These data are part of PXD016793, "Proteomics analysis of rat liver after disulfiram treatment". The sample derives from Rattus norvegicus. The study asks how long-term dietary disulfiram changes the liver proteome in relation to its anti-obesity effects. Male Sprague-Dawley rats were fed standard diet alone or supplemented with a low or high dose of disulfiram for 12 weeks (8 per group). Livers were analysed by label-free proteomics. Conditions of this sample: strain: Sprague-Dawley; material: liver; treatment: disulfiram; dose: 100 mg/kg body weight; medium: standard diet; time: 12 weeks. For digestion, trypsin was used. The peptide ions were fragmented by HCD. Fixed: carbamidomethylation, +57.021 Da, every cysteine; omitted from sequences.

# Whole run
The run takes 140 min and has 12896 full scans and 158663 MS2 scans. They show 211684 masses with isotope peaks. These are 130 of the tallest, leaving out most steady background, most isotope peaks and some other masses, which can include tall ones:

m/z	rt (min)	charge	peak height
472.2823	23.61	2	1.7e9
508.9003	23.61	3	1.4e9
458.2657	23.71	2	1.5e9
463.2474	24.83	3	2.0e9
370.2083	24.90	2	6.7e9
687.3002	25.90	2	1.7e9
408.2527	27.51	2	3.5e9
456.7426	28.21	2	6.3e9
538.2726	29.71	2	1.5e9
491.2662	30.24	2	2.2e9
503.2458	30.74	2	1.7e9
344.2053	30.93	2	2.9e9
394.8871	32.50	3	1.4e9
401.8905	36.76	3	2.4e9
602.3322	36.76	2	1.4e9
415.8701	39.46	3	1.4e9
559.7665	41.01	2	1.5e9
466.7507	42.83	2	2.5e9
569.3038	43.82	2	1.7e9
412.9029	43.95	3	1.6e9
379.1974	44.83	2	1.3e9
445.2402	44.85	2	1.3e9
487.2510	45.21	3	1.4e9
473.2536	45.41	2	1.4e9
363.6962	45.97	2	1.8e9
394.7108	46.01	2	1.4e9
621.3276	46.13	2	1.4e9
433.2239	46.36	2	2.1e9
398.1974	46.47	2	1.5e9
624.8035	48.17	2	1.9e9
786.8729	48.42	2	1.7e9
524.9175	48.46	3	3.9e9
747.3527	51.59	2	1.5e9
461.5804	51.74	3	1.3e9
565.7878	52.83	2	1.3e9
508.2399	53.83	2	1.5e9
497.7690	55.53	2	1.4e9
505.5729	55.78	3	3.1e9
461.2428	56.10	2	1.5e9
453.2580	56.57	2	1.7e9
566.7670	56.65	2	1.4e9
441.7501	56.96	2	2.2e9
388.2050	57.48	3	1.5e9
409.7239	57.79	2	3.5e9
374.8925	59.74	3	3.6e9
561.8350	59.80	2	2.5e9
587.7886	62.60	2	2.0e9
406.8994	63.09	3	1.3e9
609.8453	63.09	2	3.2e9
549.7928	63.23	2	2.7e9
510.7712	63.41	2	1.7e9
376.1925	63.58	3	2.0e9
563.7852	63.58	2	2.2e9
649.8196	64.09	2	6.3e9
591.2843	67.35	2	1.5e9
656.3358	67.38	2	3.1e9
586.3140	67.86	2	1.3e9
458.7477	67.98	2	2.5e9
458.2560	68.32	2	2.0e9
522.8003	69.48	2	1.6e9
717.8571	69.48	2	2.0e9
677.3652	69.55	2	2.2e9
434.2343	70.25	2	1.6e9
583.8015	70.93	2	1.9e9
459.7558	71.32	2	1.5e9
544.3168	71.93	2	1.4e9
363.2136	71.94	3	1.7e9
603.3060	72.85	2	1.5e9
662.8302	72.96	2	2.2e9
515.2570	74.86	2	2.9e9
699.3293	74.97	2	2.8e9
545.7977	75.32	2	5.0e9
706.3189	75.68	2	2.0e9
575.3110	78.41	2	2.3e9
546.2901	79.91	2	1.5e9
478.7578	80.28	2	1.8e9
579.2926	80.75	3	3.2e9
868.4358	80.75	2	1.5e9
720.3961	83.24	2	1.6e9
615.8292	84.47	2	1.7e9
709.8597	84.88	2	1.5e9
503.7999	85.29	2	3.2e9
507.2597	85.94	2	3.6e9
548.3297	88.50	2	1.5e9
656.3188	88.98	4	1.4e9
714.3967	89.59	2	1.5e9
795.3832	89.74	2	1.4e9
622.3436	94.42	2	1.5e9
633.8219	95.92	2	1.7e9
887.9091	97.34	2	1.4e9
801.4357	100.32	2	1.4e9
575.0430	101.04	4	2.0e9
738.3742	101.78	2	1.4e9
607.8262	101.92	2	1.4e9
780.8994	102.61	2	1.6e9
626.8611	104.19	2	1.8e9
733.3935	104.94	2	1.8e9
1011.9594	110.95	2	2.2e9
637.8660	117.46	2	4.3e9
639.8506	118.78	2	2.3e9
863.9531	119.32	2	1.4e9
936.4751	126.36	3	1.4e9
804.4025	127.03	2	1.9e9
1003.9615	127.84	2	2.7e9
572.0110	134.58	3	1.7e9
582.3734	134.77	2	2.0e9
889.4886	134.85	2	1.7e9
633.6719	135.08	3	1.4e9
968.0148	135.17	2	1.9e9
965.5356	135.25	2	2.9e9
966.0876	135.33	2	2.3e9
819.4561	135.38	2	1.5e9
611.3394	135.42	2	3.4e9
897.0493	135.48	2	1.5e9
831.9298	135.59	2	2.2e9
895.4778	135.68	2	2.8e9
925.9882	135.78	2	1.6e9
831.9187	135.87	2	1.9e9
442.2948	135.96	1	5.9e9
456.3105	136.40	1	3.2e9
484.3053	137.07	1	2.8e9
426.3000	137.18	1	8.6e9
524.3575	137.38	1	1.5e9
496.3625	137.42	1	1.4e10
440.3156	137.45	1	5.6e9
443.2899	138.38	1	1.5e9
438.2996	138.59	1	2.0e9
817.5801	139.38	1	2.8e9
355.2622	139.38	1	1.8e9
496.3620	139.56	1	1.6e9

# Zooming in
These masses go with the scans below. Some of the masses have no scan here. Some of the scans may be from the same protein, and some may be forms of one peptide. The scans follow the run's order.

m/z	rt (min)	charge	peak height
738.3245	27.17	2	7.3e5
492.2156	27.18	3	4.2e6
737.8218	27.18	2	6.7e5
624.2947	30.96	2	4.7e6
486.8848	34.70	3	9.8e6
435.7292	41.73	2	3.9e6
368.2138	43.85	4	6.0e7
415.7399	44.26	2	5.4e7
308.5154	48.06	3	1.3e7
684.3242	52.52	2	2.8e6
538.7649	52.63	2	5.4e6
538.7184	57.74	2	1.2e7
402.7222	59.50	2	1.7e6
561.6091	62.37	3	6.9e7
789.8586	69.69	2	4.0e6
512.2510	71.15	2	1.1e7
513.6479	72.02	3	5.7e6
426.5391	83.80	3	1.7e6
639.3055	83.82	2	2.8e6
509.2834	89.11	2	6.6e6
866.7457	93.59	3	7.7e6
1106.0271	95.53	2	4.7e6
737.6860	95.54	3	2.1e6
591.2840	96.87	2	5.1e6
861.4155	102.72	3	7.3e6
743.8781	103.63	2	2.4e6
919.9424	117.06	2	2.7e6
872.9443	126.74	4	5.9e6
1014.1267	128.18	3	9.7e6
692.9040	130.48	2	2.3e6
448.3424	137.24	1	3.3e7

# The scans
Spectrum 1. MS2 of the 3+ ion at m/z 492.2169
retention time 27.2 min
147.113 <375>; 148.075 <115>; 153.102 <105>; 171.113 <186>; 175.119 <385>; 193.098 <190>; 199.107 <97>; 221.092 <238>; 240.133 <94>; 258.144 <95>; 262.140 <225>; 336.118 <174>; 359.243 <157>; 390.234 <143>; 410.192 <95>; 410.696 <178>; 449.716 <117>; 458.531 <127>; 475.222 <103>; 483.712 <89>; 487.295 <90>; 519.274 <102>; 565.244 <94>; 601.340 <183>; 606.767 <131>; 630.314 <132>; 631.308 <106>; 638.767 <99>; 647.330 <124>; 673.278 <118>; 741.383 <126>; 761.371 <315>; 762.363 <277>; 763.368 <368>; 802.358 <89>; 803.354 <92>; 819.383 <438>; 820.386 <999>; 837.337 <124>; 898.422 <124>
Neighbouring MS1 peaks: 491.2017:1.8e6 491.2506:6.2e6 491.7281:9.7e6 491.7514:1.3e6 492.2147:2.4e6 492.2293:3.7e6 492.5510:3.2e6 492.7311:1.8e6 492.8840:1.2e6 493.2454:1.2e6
Candidate: TPM[Oxidation]CAHCNQAIR
Confidence: 0.99
Protein: PDZ and LIM domain protein 5 (Pdlim5, Q62920)
Ions assigned: 175.119 (y1), 761.371 (y6), 171.113 (a2), 601.340 (y5), 359.243 (y3), 606.767 (y10-64^2), 458.531 (y11^3), 898.422 (y7), 449.716 (y7^2), 638.767 (y10^2), 199.107 (b2), 565.244 (y9^2), 487.295 (y4)

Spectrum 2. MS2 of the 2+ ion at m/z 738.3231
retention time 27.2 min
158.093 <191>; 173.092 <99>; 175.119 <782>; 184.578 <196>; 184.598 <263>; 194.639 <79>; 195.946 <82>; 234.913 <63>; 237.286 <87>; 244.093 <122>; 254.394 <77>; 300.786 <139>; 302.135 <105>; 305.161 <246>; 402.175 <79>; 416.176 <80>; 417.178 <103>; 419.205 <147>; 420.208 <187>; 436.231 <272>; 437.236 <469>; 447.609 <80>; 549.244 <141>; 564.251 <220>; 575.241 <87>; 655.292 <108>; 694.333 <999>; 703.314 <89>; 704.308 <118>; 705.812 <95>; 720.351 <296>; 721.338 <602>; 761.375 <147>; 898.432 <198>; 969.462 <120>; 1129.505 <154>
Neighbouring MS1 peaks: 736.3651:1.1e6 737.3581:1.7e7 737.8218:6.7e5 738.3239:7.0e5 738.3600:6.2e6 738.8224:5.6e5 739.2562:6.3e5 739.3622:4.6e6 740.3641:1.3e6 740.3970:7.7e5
Candidate: TPM[Oxidation]CAHCNQAIR as its M+1 isotope
Confidence: 0.85
Protein: PDZ and LIM domain protein 5 (Pdlim5, Q62920)
Ions assigned: 175.119 (y1), 898.432 (y7), 158.093 (y1-17), 1129.505 (y9), 761.375 (y6), 969.462 (y8)

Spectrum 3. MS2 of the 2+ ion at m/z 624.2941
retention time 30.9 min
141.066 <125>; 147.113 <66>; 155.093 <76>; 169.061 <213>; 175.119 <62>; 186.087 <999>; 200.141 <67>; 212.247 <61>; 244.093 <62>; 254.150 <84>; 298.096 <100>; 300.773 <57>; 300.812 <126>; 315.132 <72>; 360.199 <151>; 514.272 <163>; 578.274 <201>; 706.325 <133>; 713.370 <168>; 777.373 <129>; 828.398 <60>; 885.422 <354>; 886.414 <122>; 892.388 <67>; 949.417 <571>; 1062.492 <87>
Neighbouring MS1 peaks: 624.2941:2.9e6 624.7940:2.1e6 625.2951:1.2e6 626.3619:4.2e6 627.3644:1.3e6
Candidate: ANIGDAQAM[Oxidation]GQR
Confidence: 0.99
Protein: Alanine aminotransferase 1 (Gpt, P25409)
Ions assigned: 186.087 (b2), 949.417 (y9), 885.422 (y9-64), 169.061 (b2-17), 578.274 (y5), 713.370 (y7-64), 514.272 (y5-64), 360.199 (y3), 706.325 (y6), 777.373 (y7), 1062.492 (y10), 892.388 (y8), 175.119 (y1), 244.093 (internal-GDA), 828.398 (y8-64)

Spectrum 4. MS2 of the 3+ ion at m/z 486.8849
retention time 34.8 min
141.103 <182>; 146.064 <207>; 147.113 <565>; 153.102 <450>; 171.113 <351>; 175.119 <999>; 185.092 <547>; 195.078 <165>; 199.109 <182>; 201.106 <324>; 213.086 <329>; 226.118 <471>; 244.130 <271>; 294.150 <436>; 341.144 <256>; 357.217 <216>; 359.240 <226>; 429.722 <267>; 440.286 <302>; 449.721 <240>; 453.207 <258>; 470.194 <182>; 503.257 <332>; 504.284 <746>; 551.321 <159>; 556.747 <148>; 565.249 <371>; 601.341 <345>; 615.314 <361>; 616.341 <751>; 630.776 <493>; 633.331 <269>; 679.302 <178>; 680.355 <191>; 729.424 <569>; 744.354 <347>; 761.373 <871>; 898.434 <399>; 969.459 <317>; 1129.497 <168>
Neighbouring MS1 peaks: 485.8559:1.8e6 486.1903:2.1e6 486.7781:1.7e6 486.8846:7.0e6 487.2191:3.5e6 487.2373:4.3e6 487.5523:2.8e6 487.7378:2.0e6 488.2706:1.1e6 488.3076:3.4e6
Relative to scan 1, the neutral mass is about 16.00 Da lighter. The peaks in common include that scan's b2, y1, y3, y5, y6, y7, y7^2 and y9^2. Shifted by that mass, divided by the ion's charge: that scan's y10^2 to 630.776.
Candidate: TPMCAHCNQAIR
Confidence: 0.99
Protein: PDZ and LIM domain protein 5 (Pdlim5, Q62920)
Ions assigned: 175.119 (y1), 761.373 (y6), 630.776 (y10^2), 898.434 (y7), 565.249 (y9^2), 171.113 (a2), 744.354 (y6-17), 601.341 (y5), 969.459 (y8), 449.721 (y7^2), 359.240 (y3), 199.109 (b2), 679.302 (y11^2), 1129.497 (y9), 556.747 (y9-17^2)

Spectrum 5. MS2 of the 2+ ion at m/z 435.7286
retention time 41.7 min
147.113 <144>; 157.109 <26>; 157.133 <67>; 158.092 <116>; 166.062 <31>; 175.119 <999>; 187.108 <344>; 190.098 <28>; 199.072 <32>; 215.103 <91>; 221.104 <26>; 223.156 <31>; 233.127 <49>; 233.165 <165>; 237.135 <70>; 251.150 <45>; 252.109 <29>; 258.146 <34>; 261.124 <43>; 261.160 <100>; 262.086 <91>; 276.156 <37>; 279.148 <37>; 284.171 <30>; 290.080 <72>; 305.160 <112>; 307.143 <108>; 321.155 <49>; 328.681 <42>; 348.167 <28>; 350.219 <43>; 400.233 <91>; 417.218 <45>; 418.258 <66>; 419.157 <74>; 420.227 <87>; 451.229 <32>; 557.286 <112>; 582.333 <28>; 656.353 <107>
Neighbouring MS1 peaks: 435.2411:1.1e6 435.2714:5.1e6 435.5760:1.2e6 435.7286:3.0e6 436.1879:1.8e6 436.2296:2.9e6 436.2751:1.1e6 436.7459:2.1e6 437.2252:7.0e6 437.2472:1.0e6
Candidate: DVVHLCK
Confidence: 0.98
Protein: Threonine synthase-like 2 (Thnsl2, Q5M7T9)
Ions assigned: 187.108 (a2), 147.113 (y1), 557.286 (y4), 307.143 (y2), 656.353 (y5), 215.103 (b2), 420.227 (y3), 350.219 (internal-VHL), 328.681 (y5^2), 279.148 (y4^2), 451.229 (b4)

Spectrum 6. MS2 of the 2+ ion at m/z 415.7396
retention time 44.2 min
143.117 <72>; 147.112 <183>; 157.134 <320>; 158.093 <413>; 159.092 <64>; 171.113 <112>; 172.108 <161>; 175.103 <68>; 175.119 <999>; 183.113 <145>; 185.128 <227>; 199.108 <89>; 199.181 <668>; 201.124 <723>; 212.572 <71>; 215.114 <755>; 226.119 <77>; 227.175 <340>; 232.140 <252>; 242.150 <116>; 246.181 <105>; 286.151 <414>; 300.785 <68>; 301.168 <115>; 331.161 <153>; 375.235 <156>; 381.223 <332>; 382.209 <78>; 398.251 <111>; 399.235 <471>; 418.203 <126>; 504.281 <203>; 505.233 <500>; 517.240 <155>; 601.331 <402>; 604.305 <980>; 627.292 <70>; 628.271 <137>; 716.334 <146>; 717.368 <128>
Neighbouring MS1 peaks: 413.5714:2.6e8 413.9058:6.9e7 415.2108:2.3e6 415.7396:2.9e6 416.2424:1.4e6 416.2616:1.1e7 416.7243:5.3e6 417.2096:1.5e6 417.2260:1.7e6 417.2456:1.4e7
Candidate: LLVSGEGR
Confidence: 0.80
Protein: Alanine aminotransferase 1 (Gpt, P25409), if the peptide is right
Ions assigned: 175.119 (y1), 604.305 (y6), 215.114 (y2-17), 199.181 (a2), 505.233 (y5), 158.093 (y1-17), 227.175 (b2), 232.140 (y2), 418.203 (y4)

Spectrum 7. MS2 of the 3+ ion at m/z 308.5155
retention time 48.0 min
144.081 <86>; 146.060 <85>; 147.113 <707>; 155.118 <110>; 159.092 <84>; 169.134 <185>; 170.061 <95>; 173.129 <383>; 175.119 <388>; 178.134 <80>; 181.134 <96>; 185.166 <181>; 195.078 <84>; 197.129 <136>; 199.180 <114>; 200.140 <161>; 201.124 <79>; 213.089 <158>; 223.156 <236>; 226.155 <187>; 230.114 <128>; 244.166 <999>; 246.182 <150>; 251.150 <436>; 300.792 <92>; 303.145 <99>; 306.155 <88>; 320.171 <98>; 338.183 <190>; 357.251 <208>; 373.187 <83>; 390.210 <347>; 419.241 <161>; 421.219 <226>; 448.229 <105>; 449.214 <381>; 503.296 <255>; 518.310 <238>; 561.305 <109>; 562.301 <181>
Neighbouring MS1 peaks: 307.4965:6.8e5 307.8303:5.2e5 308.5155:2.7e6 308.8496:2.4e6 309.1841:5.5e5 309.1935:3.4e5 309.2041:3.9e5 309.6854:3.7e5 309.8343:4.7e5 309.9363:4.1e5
Candidate: TQSLHLPK
Confidence: 0.50
Protein: Threonine synthase-like 2 (Thnsl2, Q5M7T9), if the peptide is right
Ions assigned: 244.166 (y2), 147.113 (y1), 357.251 (y3), 338.183 (internal-SLH), 226.155 (y2-18), 213.089 (b2-17), 230.114 (b2), 320.171 (internal-SLH-18)

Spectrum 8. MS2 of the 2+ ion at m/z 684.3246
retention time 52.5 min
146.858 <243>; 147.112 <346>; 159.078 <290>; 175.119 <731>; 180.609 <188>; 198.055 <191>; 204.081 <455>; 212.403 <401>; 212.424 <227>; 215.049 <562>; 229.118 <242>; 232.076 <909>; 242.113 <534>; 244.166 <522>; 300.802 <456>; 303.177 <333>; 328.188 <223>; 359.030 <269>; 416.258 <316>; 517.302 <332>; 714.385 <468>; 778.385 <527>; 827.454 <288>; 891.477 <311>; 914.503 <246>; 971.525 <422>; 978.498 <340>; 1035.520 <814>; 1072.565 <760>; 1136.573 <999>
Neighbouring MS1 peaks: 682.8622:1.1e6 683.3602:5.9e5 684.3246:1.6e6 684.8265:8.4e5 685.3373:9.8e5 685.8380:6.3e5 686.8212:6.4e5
Candidate: ACTGSLNM[Oxidation]TLQR
Confidence: 0.99
Protein: PDZ and LIM domain protein 5 (Pdlim5, Q62920)
Ions assigned: 1136.573 (y10), 232.076 (b2), 1035.520 (y9), 1072.565 (y10-64), 175.119 (y1), 778.385 (y6), 714.385 (y6-64), 204.081 (a2), 971.525 (y9-64), 978.498 (y8), 303.177 (y2), 517.302 (y4), 416.258 (y3), 891.477 (y7), 159.078 (internal-TG), 914.503 (y8-64)

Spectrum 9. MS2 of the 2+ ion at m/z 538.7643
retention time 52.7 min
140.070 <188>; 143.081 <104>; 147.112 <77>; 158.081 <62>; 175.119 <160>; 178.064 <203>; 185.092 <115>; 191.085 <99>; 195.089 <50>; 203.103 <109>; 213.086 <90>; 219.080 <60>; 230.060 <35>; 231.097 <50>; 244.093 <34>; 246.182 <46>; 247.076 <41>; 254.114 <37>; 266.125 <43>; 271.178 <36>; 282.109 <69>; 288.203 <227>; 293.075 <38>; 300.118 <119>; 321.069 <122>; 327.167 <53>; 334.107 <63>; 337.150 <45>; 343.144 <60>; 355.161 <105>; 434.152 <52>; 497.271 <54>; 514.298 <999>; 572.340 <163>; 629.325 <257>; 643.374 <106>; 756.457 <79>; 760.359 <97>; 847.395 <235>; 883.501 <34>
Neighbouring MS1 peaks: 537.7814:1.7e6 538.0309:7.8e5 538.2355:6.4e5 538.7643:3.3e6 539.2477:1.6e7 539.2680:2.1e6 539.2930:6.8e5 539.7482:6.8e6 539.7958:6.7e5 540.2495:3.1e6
Candidate: CCLAPASAVK
Confidence: 0.90
Protein: Threonine synthase-like 2 (Thnsl2, Q5M7T9)
Ions assigned: 572.340 (y6), 321.069 (b2), 643.374 (y7), 756.457 (y8), 147.112 (y1), 434.152 (b3), 246.182 (y2), 293.075 (a2)

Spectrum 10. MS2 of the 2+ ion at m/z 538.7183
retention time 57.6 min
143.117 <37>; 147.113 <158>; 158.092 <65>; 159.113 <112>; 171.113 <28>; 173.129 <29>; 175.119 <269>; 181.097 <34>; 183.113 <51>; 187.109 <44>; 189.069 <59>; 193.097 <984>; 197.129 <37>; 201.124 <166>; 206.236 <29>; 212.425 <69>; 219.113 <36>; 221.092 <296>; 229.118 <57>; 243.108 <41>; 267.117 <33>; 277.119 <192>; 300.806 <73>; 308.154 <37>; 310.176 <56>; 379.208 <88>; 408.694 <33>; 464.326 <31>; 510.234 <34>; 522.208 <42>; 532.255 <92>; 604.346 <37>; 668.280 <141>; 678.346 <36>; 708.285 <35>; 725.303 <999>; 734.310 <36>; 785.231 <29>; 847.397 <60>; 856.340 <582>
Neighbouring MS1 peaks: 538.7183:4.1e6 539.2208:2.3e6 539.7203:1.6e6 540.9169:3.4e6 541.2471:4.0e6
Candidate: GYMGECGFR
Confidence: 0.99
Protein: Alanine aminotransferase 1 (Gpt, P25409)
Ions assigned: 725.303 (y6), 193.097 (a2), 856.340 (y7), 221.092 (b2), 175.119 (y1), 668.280 (y5), 379.208 (y3), 158.092 (y1-17), 189.069 (internal-MG), 522.208 (y4-17), 708.285 (y6-17)

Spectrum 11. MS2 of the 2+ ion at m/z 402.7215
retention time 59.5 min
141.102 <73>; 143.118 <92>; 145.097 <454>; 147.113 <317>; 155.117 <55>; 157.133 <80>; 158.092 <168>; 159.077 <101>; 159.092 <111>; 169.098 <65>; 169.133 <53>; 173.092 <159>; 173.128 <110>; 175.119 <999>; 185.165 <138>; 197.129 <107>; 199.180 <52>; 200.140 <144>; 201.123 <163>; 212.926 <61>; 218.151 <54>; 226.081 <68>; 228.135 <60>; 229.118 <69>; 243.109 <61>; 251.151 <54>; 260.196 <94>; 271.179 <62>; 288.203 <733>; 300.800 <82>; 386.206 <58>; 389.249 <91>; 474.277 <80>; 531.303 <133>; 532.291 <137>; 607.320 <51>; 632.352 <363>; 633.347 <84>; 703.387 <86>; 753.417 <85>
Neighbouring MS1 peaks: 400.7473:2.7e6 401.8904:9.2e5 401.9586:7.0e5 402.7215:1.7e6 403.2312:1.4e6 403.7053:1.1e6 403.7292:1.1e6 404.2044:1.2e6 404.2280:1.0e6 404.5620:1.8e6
Candidate: TATGWLR
Confidence: 0.99
Protein: SAYSVFN motif domain containing 1 (Saysd1, A0ABK0LMX8)
Ions assigned: 175.119 (y1), 288.203 (y2), 145.097 (a2), 632.352 (y5), 158.092 (y1-17), 173.092 (b2), 531.303 (y4), 159.092 (imm(W)), 159.077 (internal-TG), 703.387 (y6), 474.277 (y3), 271.179 (y2-17)

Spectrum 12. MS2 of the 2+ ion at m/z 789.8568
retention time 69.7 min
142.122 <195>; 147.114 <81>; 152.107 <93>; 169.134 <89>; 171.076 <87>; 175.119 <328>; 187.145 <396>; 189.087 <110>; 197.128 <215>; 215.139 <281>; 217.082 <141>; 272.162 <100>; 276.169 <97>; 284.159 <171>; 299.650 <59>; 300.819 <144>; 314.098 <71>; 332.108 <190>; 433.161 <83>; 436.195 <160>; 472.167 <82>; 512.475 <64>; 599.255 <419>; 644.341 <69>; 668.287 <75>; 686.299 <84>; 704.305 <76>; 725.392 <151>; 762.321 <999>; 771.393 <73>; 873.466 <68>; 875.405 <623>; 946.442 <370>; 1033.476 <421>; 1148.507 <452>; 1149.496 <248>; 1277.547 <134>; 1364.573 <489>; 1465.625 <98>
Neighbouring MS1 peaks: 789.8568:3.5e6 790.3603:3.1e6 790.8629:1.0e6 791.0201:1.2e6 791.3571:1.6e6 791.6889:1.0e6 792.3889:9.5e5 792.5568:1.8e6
Candidate: LTSEDSAIYYCTR
Confidence: 0.99
Protein: Ig-like domain-containing protein (A0ABK0L975)
Ions assigned: 762.321 (y5), 875.405 (y6), 1364.573 (y11), 1148.507 (y9), 1033.476 (y8), 599.255 (y4), 187.145 (a2), 946.442 (y7), 175.119 (y1), 215.139 (b2), 197.128 (b2-18), 332.108 (internal-SED), 284.159 (b3-18), 436.195 (y3), 217.082 (internal-SE), 1277.547 (y10), 189.087 (internal-TS), 272.162 (internal-SAI), 1465.625 (y12), 276.169 (y2), 171.076 (internal-TS-18), 686.299 (b7-18), 704.305 (b7), 314.098 (internal-SED-18)

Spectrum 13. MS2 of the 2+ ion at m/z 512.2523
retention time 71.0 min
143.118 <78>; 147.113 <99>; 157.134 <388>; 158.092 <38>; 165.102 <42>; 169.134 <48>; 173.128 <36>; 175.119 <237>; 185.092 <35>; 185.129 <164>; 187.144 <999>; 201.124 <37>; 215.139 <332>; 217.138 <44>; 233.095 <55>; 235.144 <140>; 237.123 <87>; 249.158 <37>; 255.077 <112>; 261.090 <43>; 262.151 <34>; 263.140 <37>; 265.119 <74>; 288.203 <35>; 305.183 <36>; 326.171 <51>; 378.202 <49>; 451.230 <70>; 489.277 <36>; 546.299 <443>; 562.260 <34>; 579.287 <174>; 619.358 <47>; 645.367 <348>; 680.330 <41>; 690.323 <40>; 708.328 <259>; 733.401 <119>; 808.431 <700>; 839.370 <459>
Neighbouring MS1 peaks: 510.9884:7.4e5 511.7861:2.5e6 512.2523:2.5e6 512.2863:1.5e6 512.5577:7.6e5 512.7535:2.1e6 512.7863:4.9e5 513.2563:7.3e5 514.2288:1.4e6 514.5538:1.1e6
Candidate: ALMEQFER
Confidence: 0.99
Protein: Threonine synthase-like 2 (Thnsl2, Q5M7T9)
Ions assigned: 839.370 (y6), 157.134 (a2), 708.328 (y5), 175.119 (y1), 579.287 (y4), 185.129 (b2), 451.230 (y3), 690.323 (y5-18), 158.092 (y1-17), 562.260 (y4-17)

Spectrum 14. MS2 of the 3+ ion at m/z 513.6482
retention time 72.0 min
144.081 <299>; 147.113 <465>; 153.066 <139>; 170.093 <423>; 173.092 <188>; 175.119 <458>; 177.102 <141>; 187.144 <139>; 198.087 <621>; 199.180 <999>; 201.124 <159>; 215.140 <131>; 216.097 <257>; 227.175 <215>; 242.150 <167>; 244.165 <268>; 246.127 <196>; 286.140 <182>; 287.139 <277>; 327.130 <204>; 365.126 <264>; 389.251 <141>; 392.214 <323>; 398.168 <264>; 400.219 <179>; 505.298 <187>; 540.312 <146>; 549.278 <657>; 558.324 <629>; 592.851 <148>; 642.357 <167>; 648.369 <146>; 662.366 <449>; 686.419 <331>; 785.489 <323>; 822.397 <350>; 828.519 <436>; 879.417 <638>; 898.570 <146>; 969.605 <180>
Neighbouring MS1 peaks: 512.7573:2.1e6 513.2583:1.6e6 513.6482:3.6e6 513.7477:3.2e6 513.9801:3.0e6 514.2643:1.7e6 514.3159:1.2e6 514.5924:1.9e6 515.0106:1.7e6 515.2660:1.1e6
Candidate: LLQSGAALVKPGASVK
Confidence: 0.99
Protein: Ig-like domain-containing protein (A0ABK0L975)
Ions assigned: 199.180 (a2), 558.324 (y6), 198.087 (internal-SGA-18), 147.113 (y1), 686.419 (y7), 785.489 (y8), 216.097 (internal-SGA), 227.175 (b2), 969.605 (y10), 592.851 (y13^2), 898.570 (y9), 540.312 (y6-18), 648.369 (y14-17^2)

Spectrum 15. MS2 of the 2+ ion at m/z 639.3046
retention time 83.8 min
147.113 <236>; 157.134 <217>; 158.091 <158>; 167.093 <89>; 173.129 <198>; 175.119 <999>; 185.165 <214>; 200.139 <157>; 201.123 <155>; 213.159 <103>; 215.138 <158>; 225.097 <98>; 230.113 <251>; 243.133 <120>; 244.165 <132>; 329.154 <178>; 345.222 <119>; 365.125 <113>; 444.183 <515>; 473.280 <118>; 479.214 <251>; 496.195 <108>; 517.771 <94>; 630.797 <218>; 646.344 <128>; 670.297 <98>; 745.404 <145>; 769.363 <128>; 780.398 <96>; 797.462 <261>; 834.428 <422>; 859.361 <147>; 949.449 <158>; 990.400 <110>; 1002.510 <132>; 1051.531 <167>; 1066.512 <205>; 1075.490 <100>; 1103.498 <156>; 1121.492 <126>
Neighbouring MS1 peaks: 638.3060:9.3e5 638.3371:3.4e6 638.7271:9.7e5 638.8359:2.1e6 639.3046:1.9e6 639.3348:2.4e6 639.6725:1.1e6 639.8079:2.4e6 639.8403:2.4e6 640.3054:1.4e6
Candidate: RGDDWTQMLR
Confidence: 0.99
Protein: Threonine synthase-like 2 (Thnsl2, Q5M7T9)
Ions assigned: 175.119 (y1), 444.183 (b4), 834.428 (y6), 230.113 (internal-TQ), 630.797 (precursor-17^2), 329.154 (b3), 949.449 (y7), 158.091 (y1-17), 1103.498 (b9), 859.361 (b7), 1121.492 (y9), 990.400 (b8), 1075.490 (a9)

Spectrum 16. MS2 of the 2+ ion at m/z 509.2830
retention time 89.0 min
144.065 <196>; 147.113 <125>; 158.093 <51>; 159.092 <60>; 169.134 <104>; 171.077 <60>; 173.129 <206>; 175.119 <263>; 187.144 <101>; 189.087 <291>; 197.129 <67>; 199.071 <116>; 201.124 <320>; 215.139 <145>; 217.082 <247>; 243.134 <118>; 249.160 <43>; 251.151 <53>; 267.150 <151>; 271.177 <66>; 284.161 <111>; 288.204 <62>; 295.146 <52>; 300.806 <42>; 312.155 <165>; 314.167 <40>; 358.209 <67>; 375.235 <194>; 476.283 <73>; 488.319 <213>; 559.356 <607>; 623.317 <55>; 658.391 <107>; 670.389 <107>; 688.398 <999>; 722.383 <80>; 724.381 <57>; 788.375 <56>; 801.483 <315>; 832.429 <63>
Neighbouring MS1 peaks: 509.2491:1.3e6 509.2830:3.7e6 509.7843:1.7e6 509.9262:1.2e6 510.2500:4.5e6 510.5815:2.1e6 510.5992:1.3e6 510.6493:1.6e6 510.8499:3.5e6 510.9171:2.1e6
Candidate: DTIEALSLR
Confidence: 0.99
Protein: Threonine synthase-like 2 (Thnsl2, Q5M7T9)
Ions assigned: 688.398 (y6), 559.356 (y5), 201.124 (internal-LS), 801.483 (y7), 189.087 (a2), 175.119 (y1), 217.082 (b2), 488.319 (y4), 173.129 (internal-LS-28), 375.235 (y3), 312.155 (b3-18), 215.139 (internal-TI), 243.134 (internal-IE), 199.071 (b2-18), 670.389 (y6-18), 187.144 (internal-TI-28), 358.209 (y3-17), 197.129 (internal-TI-18), 271.177 (y2-17), 288.204 (y2), 158.093 (y1-17)

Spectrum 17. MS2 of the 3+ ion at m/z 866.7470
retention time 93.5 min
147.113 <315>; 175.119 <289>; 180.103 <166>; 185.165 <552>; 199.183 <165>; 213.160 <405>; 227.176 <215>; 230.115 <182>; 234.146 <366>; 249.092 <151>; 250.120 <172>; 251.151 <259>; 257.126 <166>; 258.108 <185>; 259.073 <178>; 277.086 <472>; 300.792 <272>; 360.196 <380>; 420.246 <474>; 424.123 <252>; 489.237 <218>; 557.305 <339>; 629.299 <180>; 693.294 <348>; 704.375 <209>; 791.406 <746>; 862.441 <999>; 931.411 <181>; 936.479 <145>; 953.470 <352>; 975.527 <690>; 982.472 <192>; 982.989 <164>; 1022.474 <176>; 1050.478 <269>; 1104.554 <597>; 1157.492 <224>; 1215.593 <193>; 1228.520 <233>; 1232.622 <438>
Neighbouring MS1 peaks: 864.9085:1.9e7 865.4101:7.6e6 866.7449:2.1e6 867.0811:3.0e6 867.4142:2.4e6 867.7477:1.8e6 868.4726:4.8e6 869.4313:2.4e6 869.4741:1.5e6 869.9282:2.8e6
Candidate: VLM[Oxidation]EM[Oxidation]GPPYSTQQELASFHSVSK
Confidence: 0.99
Protein: Alanine aminotransferase 1 (Gpt, P25409)
Ions assigned: 862.441 (y8), 791.406 (y7), 975.527 (y9), 1104.554 (y10), 185.165 (a2), 420.246 (y4), 277.086 (internal-M[Oxidation]E), 1232.622 (y11), 213.160 (b2), 360.196 (b3), 234.146 (y2), 953.470 (y17^2), 693.294 (b6), 557.305 (y5), 147.113 (y1), 1050.478 (b9), 424.123 (internal-M[Oxidation]EM[Oxidation]), 489.237 (b4), 704.375 (y6), 1215.593 (y11-17), 258.108 (internal-QE), 230.115 (internal-TQ), 629.299 (b6-64), 259.073 (internal-M[Oxidation]E-18), 1022.474 (a9), 257.126 (internal-QQ), 249.092 (internal-M[Oxidation]E-28)

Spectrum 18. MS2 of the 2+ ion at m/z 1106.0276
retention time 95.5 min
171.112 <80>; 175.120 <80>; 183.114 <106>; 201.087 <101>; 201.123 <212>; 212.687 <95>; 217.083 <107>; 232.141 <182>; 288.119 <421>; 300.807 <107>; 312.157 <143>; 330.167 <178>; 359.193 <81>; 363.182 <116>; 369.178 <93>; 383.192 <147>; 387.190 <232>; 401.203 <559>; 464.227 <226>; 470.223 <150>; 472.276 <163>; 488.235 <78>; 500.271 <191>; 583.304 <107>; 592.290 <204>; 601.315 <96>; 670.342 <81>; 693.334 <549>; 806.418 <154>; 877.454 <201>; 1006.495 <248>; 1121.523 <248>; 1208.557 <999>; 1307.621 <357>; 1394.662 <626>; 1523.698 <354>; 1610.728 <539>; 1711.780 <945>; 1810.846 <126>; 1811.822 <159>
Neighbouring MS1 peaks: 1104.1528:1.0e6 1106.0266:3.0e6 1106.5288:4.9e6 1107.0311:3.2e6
Candidate: LSEAVTSESVSDEAITQTMGR
Confidence: 0.99
Protein: Threonine synthase-like 2 (Thnsl2, Q5M7T9)
Ions assigned: 1208.557 (y11), 1711.780 (y16), 1394.662 (y13), 401.203 (b4), 693.334 (y6), 1610.728 (y15), 288.119 (internal-SEA), 1307.621 (y12), 1523.698 (y14), 1006.495 (y9), 1121.523 (y10), 387.190 (internal-SEAV), 464.227 (y4), 201.123 (b2), 592.290 (y5), 877.454 (y8), 500.271 (b5), 232.141 (y2), 330.167 (b3), 472.276 (a5), 806.418 (y7), 383.192 (b4-18), 312.157 (b3-18), 1810.846 (y17), 363.182 (y3), 217.083 (internal-SE), 583.304 (b6-18), 183.114 (b2-18), 201.087 (internal-EA), 601.315 (b6), 359.193 (internal-AVTS), 670.342 (b7-18), 175.120 (y1), 171.112 (internal-AV)

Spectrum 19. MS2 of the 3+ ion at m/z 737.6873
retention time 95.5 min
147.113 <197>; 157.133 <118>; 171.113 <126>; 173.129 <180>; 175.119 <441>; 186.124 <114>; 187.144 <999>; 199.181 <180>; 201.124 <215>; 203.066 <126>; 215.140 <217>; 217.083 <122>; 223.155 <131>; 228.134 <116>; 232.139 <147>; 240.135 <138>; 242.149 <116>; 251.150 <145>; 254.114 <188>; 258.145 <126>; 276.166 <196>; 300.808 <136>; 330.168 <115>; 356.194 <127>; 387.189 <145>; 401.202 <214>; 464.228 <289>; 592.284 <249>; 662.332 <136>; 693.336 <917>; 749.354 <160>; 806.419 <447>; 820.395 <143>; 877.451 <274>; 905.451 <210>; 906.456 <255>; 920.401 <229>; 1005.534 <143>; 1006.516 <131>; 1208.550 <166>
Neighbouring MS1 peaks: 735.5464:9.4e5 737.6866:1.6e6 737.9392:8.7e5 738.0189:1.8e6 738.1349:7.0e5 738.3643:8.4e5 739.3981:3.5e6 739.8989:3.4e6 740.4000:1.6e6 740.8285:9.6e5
The same neutral mass as scan 18, in a different charge state and at about the same time. Shared peaks include scan 18's y2, y4, y5, y6, y7, y8, y9 and y11.
Candidate: LSEAVTSESVSDEAITQTMGR
Confidence: 0.99
Protein: Threonine synthase-like 2 (Thnsl2, Q5M7T9)
Ions assigned: 187.144 (internal-IT-28), 693.336 (y6), 806.419 (y7), 175.119 (y1), 464.228 (y4), 877.451 (y8), 592.284 (y5), 215.140 (internal-IT), 201.124 (b2), 401.202 (b4), 173.129 (a2), 1208.550 (y11), 232.139 (y2), 387.189 (internal-SEAV), 1006.516 (y9), 171.113 (internal-AV), 203.066 (internal-SD), 217.083 (internal-SE), 330.168 (b3)

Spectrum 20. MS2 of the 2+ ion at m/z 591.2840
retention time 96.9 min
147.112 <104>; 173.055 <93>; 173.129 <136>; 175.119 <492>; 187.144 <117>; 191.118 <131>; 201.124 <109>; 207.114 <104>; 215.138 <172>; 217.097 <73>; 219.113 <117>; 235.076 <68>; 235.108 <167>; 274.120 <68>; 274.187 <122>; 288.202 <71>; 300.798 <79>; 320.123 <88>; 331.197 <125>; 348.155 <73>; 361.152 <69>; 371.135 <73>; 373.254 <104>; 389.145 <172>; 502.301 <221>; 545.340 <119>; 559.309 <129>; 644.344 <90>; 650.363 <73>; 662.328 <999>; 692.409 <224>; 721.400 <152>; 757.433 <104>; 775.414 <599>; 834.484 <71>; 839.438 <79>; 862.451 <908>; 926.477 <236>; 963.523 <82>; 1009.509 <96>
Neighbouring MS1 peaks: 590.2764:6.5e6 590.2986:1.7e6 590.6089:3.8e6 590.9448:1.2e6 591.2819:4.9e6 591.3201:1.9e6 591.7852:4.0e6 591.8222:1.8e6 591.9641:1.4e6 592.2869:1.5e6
Candidate: GDFSLCEVVR
Confidence: 0.99
Protein: Threonine synthase-like 2 (Thnsl2, Q5M7T9)
Ions assigned: 662.328 (y5), 862.451 (y7), 775.414 (y6), 175.119 (y1), 502.301 (y4), 389.145 (b4-18), 235.108 (internal-FS), 173.129 (internal-SL-28), 274.187 (y2), 201.124 (internal-SL), 207.114 (internal-FS-28), 373.254 (y3), 1009.509 (y8), 173.055 (b2), 320.123 (b3), 217.097 (internal-FS-18), 361.152 (internal-SLC), 274.120 (internal-LC)
Likely also present: FAELAQIYAR, 2+, precursor 591.32. Ions: 219.113 (b2), 348.155 (b3), 650.363 (y5), 721.400 (y6), 834.484 (y7), 963.523 (y8)

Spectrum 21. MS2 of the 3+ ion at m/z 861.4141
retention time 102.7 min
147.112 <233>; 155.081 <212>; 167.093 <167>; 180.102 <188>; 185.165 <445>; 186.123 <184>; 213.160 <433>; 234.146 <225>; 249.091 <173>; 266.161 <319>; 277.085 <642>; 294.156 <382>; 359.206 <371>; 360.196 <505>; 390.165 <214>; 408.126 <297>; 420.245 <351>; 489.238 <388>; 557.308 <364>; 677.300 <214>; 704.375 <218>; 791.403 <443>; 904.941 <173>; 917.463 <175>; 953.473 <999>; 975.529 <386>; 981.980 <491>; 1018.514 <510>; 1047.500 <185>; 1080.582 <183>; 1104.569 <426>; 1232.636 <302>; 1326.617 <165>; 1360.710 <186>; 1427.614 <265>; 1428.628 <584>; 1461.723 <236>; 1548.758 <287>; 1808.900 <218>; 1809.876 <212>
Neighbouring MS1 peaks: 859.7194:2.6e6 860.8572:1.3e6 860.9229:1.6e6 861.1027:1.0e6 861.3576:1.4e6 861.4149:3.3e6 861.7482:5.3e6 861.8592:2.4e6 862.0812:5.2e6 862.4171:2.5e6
Compared with scan 17, this peptide measures about 16.00 Da lighter. Recurring here: that scan's y4, y5, y6, y7, y9, y10, y11 and y17^2. Moved by the same mass: scan 17's b6 to 677.300.
Candidate: VLM[Oxidation]EMGPPYSTQQELASFHSVSK
Confidence: 0.99
Protein: Alanine aminotransferase 1 (Gpt, P25409)
Ions assigned: 953.473 (y17^2), 277.085 (internal-M[Oxidation]E), 360.196 (b3), 981.980 (y18^2), 185.165 (a2), 791.403 (y7), 213.160 (b2), 1104.569 (y10), 489.238 (b4), 975.529 (y9), 557.308 (y5), 420.245 (y4), 1232.636 (y11), 408.126 (internal-M[Oxidation]EM), 1548.758 (y14), 1461.723 (y13), 147.112 (y1), 234.146 (y2), 1808.900 (y16), 704.375 (y6), 677.300 (b6), 155.081 (internal-GP), 1360.710 (y12), 1047.500 (y19^2), 249.091 (internal-M[Oxidation]E-28), 904.941 (y16^2)

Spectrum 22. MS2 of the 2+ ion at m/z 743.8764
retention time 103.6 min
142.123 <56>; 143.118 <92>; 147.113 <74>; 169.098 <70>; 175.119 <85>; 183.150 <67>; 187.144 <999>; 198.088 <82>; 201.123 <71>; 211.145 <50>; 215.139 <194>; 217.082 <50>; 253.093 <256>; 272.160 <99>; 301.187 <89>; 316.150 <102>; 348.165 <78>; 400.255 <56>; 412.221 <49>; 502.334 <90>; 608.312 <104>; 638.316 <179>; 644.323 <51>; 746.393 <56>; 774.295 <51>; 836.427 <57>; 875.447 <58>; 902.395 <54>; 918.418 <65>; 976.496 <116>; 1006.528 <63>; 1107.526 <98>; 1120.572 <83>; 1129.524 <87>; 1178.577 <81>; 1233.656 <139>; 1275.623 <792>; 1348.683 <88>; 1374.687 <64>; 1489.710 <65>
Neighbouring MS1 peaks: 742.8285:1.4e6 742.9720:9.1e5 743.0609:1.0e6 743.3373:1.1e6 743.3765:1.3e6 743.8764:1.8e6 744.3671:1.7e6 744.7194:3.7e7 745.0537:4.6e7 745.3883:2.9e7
Candidate: HDLNGLIDQAFSR as its M+1 isotope
Confidence: 0.99
Protein: Threonine synthase-like 2 (Thnsl2, Q5M7T9)
Ions assigned: 253.093 (b2), 1233.656 (y11), 608.312 (y5), 1348.683 (y12), 175.119 (y1), 1120.572 (y10), 348.165 (b3-18), 1006.528 (y9), 836.427 (y7)

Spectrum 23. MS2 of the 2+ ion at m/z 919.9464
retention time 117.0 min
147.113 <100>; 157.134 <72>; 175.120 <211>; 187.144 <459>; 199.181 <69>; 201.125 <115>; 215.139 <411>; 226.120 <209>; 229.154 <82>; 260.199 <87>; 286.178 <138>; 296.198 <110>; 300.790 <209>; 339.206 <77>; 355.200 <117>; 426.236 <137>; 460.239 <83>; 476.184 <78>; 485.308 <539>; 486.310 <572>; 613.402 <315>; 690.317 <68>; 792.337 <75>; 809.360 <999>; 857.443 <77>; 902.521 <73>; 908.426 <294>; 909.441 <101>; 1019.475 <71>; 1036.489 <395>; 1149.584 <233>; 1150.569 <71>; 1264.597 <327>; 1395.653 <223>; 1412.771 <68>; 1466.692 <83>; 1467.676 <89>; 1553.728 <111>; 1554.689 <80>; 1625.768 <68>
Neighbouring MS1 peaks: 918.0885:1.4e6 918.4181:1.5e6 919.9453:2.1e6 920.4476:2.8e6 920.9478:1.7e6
Candidate: TLASAMDIQVPYNMER
Confidence: 0.99
Protein: Threonine synthase-like 2 (Thnsl2, Q5M7T9)
Ions assigned: 809.360 (y6), 187.144 (a2), 215.139 (b2), 1036.489 (y8), 1264.597 (y10), 908.426 (y7), 1149.584 (y9), 1395.653 (y11), 175.120 (y1), 286.178 (b3), 426.236 (b5-18), 355.200 (b4-18), 1553.728 (y13), 1466.692 (y12), 792.337 (y6-17), 1019.475 (y8-17), 690.317 (b7)

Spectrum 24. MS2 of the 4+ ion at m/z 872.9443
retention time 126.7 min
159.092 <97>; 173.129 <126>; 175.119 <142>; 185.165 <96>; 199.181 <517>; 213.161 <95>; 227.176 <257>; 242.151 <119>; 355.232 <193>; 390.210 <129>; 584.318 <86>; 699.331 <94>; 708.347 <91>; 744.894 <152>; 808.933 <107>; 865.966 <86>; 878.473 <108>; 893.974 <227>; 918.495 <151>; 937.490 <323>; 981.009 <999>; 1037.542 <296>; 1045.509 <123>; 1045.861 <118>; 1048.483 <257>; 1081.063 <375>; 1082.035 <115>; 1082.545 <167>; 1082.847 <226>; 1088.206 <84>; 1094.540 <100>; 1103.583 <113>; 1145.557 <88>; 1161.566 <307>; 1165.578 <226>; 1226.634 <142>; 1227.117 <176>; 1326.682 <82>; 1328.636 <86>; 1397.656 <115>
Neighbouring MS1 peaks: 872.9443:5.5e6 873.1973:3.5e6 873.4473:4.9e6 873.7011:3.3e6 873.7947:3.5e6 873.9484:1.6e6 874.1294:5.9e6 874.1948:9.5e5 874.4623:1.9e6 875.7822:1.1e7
Candidate: ILQACGGHSLGAYSISSGIQPIREDVAQYIER
Confidence: 0.99
Protein: Alanine aminotransferase 1 (Gpt, P25409)
Ions assigned: 981.009 (y17^2), 199.181 (a2), 1081.063 (y19^2), 937.490 (y16^2), 1037.542 (y18^2), 227.176 (b2), 893.974 (y15^2), 1165.578 (b12), 355.232 (b3), 744.894 (y12^2), 1226.634 (y22^2), 175.119 (y1), 390.210 (y6^2), 1045.509 (y29^3), 242.151 (internal-LQ), 1397.656 (b14-18), 878.473 (y7), 808.933 (y13^2), 1094.540 (b11), 699.331 (b14-18^2), 708.347 (b14^2), 1328.636 (b13), 1088.206 (y30^3), 1326.682 (y24^2)

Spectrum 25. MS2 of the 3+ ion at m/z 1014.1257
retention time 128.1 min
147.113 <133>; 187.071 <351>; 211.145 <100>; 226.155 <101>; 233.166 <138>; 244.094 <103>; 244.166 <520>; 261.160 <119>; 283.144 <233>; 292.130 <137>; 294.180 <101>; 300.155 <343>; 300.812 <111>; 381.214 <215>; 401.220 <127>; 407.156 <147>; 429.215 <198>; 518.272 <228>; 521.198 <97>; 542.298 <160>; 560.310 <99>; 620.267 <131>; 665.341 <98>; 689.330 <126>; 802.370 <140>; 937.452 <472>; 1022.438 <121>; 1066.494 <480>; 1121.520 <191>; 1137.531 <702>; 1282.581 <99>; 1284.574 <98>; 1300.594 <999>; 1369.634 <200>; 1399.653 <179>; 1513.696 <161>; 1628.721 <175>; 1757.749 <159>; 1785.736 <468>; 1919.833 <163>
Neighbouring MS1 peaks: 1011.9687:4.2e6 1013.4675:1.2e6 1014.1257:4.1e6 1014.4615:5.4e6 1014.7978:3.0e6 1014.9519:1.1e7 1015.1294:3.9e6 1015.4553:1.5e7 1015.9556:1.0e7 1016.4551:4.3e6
Candidate: EGLFLM[Oxidation]ADEVYQDNVYAEGSQFHSFK
Confidence: 0.99
Protein: Alanine aminotransferase 1 (Gpt, P25409)
Ions assigned: 1300.594 (y11), 1137.531 (y10), 1066.494 (y9), 937.452 (y8), 187.071 (b2), 300.155 (b3), 518.272 (y4), 381.214 (y3), 429.215 (b4-18), 1121.520 (b10), 1399.653 (y12), 1628.721 (y14), 1919.833 (y16), 1513.696 (y13), 542.298 (b5-18), 407.156 (internal-YQD), 233.166 (internal-LF-28), 292.130 (internal-YQ), 147.113 (y1), 689.330 (b6-18), 1022.438 (b9), 261.160 (internal-LF), 244.094 (internal-QD), 294.180 (y2), 1282.581 (y11-18), 560.310 (b5), 665.341 (y5), 1284.574 (b11), 521.198 (internal-YQDN)

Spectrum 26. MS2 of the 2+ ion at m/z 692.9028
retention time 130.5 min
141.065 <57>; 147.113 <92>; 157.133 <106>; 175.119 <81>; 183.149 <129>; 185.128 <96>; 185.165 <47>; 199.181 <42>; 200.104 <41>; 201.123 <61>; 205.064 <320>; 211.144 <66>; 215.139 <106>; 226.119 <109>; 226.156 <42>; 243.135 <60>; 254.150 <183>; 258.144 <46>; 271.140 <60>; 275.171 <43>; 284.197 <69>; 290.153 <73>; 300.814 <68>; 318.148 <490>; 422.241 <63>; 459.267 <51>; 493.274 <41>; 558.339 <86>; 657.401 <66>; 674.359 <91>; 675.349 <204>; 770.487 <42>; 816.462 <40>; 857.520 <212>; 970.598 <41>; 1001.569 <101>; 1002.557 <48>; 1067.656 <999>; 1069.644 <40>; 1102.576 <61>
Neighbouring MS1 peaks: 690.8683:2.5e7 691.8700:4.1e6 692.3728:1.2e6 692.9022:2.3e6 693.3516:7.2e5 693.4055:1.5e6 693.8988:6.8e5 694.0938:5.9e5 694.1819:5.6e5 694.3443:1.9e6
Candidate: M[Oxidation]GLPISLVVAVNR
Confidence: 0.99
Protein: Threonine synthase-like 2 (Thnsl2, Q5M7T9)
Ions assigned: 1067.656 (y10), 318.148 (b3), 205.064 (b2), 857.520 (y8), 254.150 (b3-64), 183.149 (internal-LP-28), 558.339 (y5), 175.119 (y1), 290.153 (a3), 657.401 (y6), 211.144 (internal-LP), 201.123 (internal-IS), 141.065 (b2-64), 459.267 (y4), 770.487 (y7), 970.598 (y9)

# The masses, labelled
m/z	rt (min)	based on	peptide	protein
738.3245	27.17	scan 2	TPM[Oxidation]CAHCNQAIR as its M+1 isotope	Pdlim5
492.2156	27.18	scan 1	TPM[Oxidation]CAHCNQAIR	Pdlim5
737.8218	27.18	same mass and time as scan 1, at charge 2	TPM[Oxidation]CAHCNQAIR	Pdlim5
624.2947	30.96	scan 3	ANIGDAQAM[Oxidation]GQR	Gpt
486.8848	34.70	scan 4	TPMCAHCNQAIR	Pdlim5
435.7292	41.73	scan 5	DVVHLCK	Thnsl2
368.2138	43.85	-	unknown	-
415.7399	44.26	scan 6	LLVSGEGR (uncertain)	Gpt, if the peptide is right
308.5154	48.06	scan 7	TQSLHLPK (only a guess)	Thnsl2, if the peptide is right
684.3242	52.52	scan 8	ACTGSLNM[Oxidation]TLQR	Pdlim5
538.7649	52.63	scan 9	CCLAPASAVK	Thnsl2
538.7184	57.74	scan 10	GYMGECGFR	Gpt
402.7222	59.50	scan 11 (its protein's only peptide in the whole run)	TATGWLR	Saysd1 (rests on one peptide)
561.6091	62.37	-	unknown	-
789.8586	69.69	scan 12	LTSEDSAIYYCTR	Ig-like domain-containing protein (A0ABK0L975)
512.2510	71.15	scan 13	ALMEQFER	Thnsl2
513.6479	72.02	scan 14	LLQSGAALVKPGASVK	Ig-like domain-containing protein (A0ABK0L975)
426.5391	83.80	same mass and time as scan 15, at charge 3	RGDDWTQMLR	Thnsl2
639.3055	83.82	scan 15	RGDDWTQMLR	Thnsl2
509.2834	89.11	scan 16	DTIEALSLR	Thnsl2
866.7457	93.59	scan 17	VLM[Oxidation]EM[Oxidation]GPPYSTQQELASFHSVSK	Gpt
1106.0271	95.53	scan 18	LSEAVTSESVSDEAITQTMGR	Thnsl2
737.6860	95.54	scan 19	LSEAVTSESVSDEAITQTMGR	Thnsl2
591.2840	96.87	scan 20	GDFSLCEVVR	Thnsl2
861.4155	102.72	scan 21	VLM[Oxidation]EMGPPYSTQQELASFHSVSK	Gpt
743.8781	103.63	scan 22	HDLNGLIDQAFSR as its M+1 isotope	Thnsl2
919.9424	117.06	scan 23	TLASAMDIQVPYNMER	Thnsl2
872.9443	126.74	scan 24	ILQACGGHSLGAYSISSGIQPIREDVAQYIER	Gpt
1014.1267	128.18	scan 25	EGLFLM[Oxidation]ADEVYQDNVYAEGSQFHSFK	Gpt
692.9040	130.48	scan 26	M[Oxidation]GLPISLVVAVNR	Thnsl2
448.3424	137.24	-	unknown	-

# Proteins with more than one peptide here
- Scans 1, 2, 4 and 8: 2 peptides of PDZ and LIM domain protein 5 (Pdlim5, Q62920). These scans cover residues 72-83 and 412-423 of its 591 residues.
- Scans 3, 10, 17, 21, 24 and 25: 5 peptides of Alanine aminotransferase 1 (Gpt, P25409). These scans cover residues 66-77, 111-142, 265-290 and 292-323 of its 496 residues. Scan 6 may belong here too.
- Scans 5, 9, 13, 15, 16, 18, 19, 20, 22, 23 and 26: 10 peptides of Threonine synthase-like 2 (Thnsl2, Q5M7T9). These scans cover residues 71-83, 88-94, 275-287, 298-307, 309-324, 339-346, 360-380, 415-424 and 457-475 of its 485 residues. Scan 7 may belong here too.
- Scans 12 and 14: 2 peptides of Ig-like domain-containing protein (A0ABK0L975). These scans cover residues 4-19 and 86-98 of its 105 residues.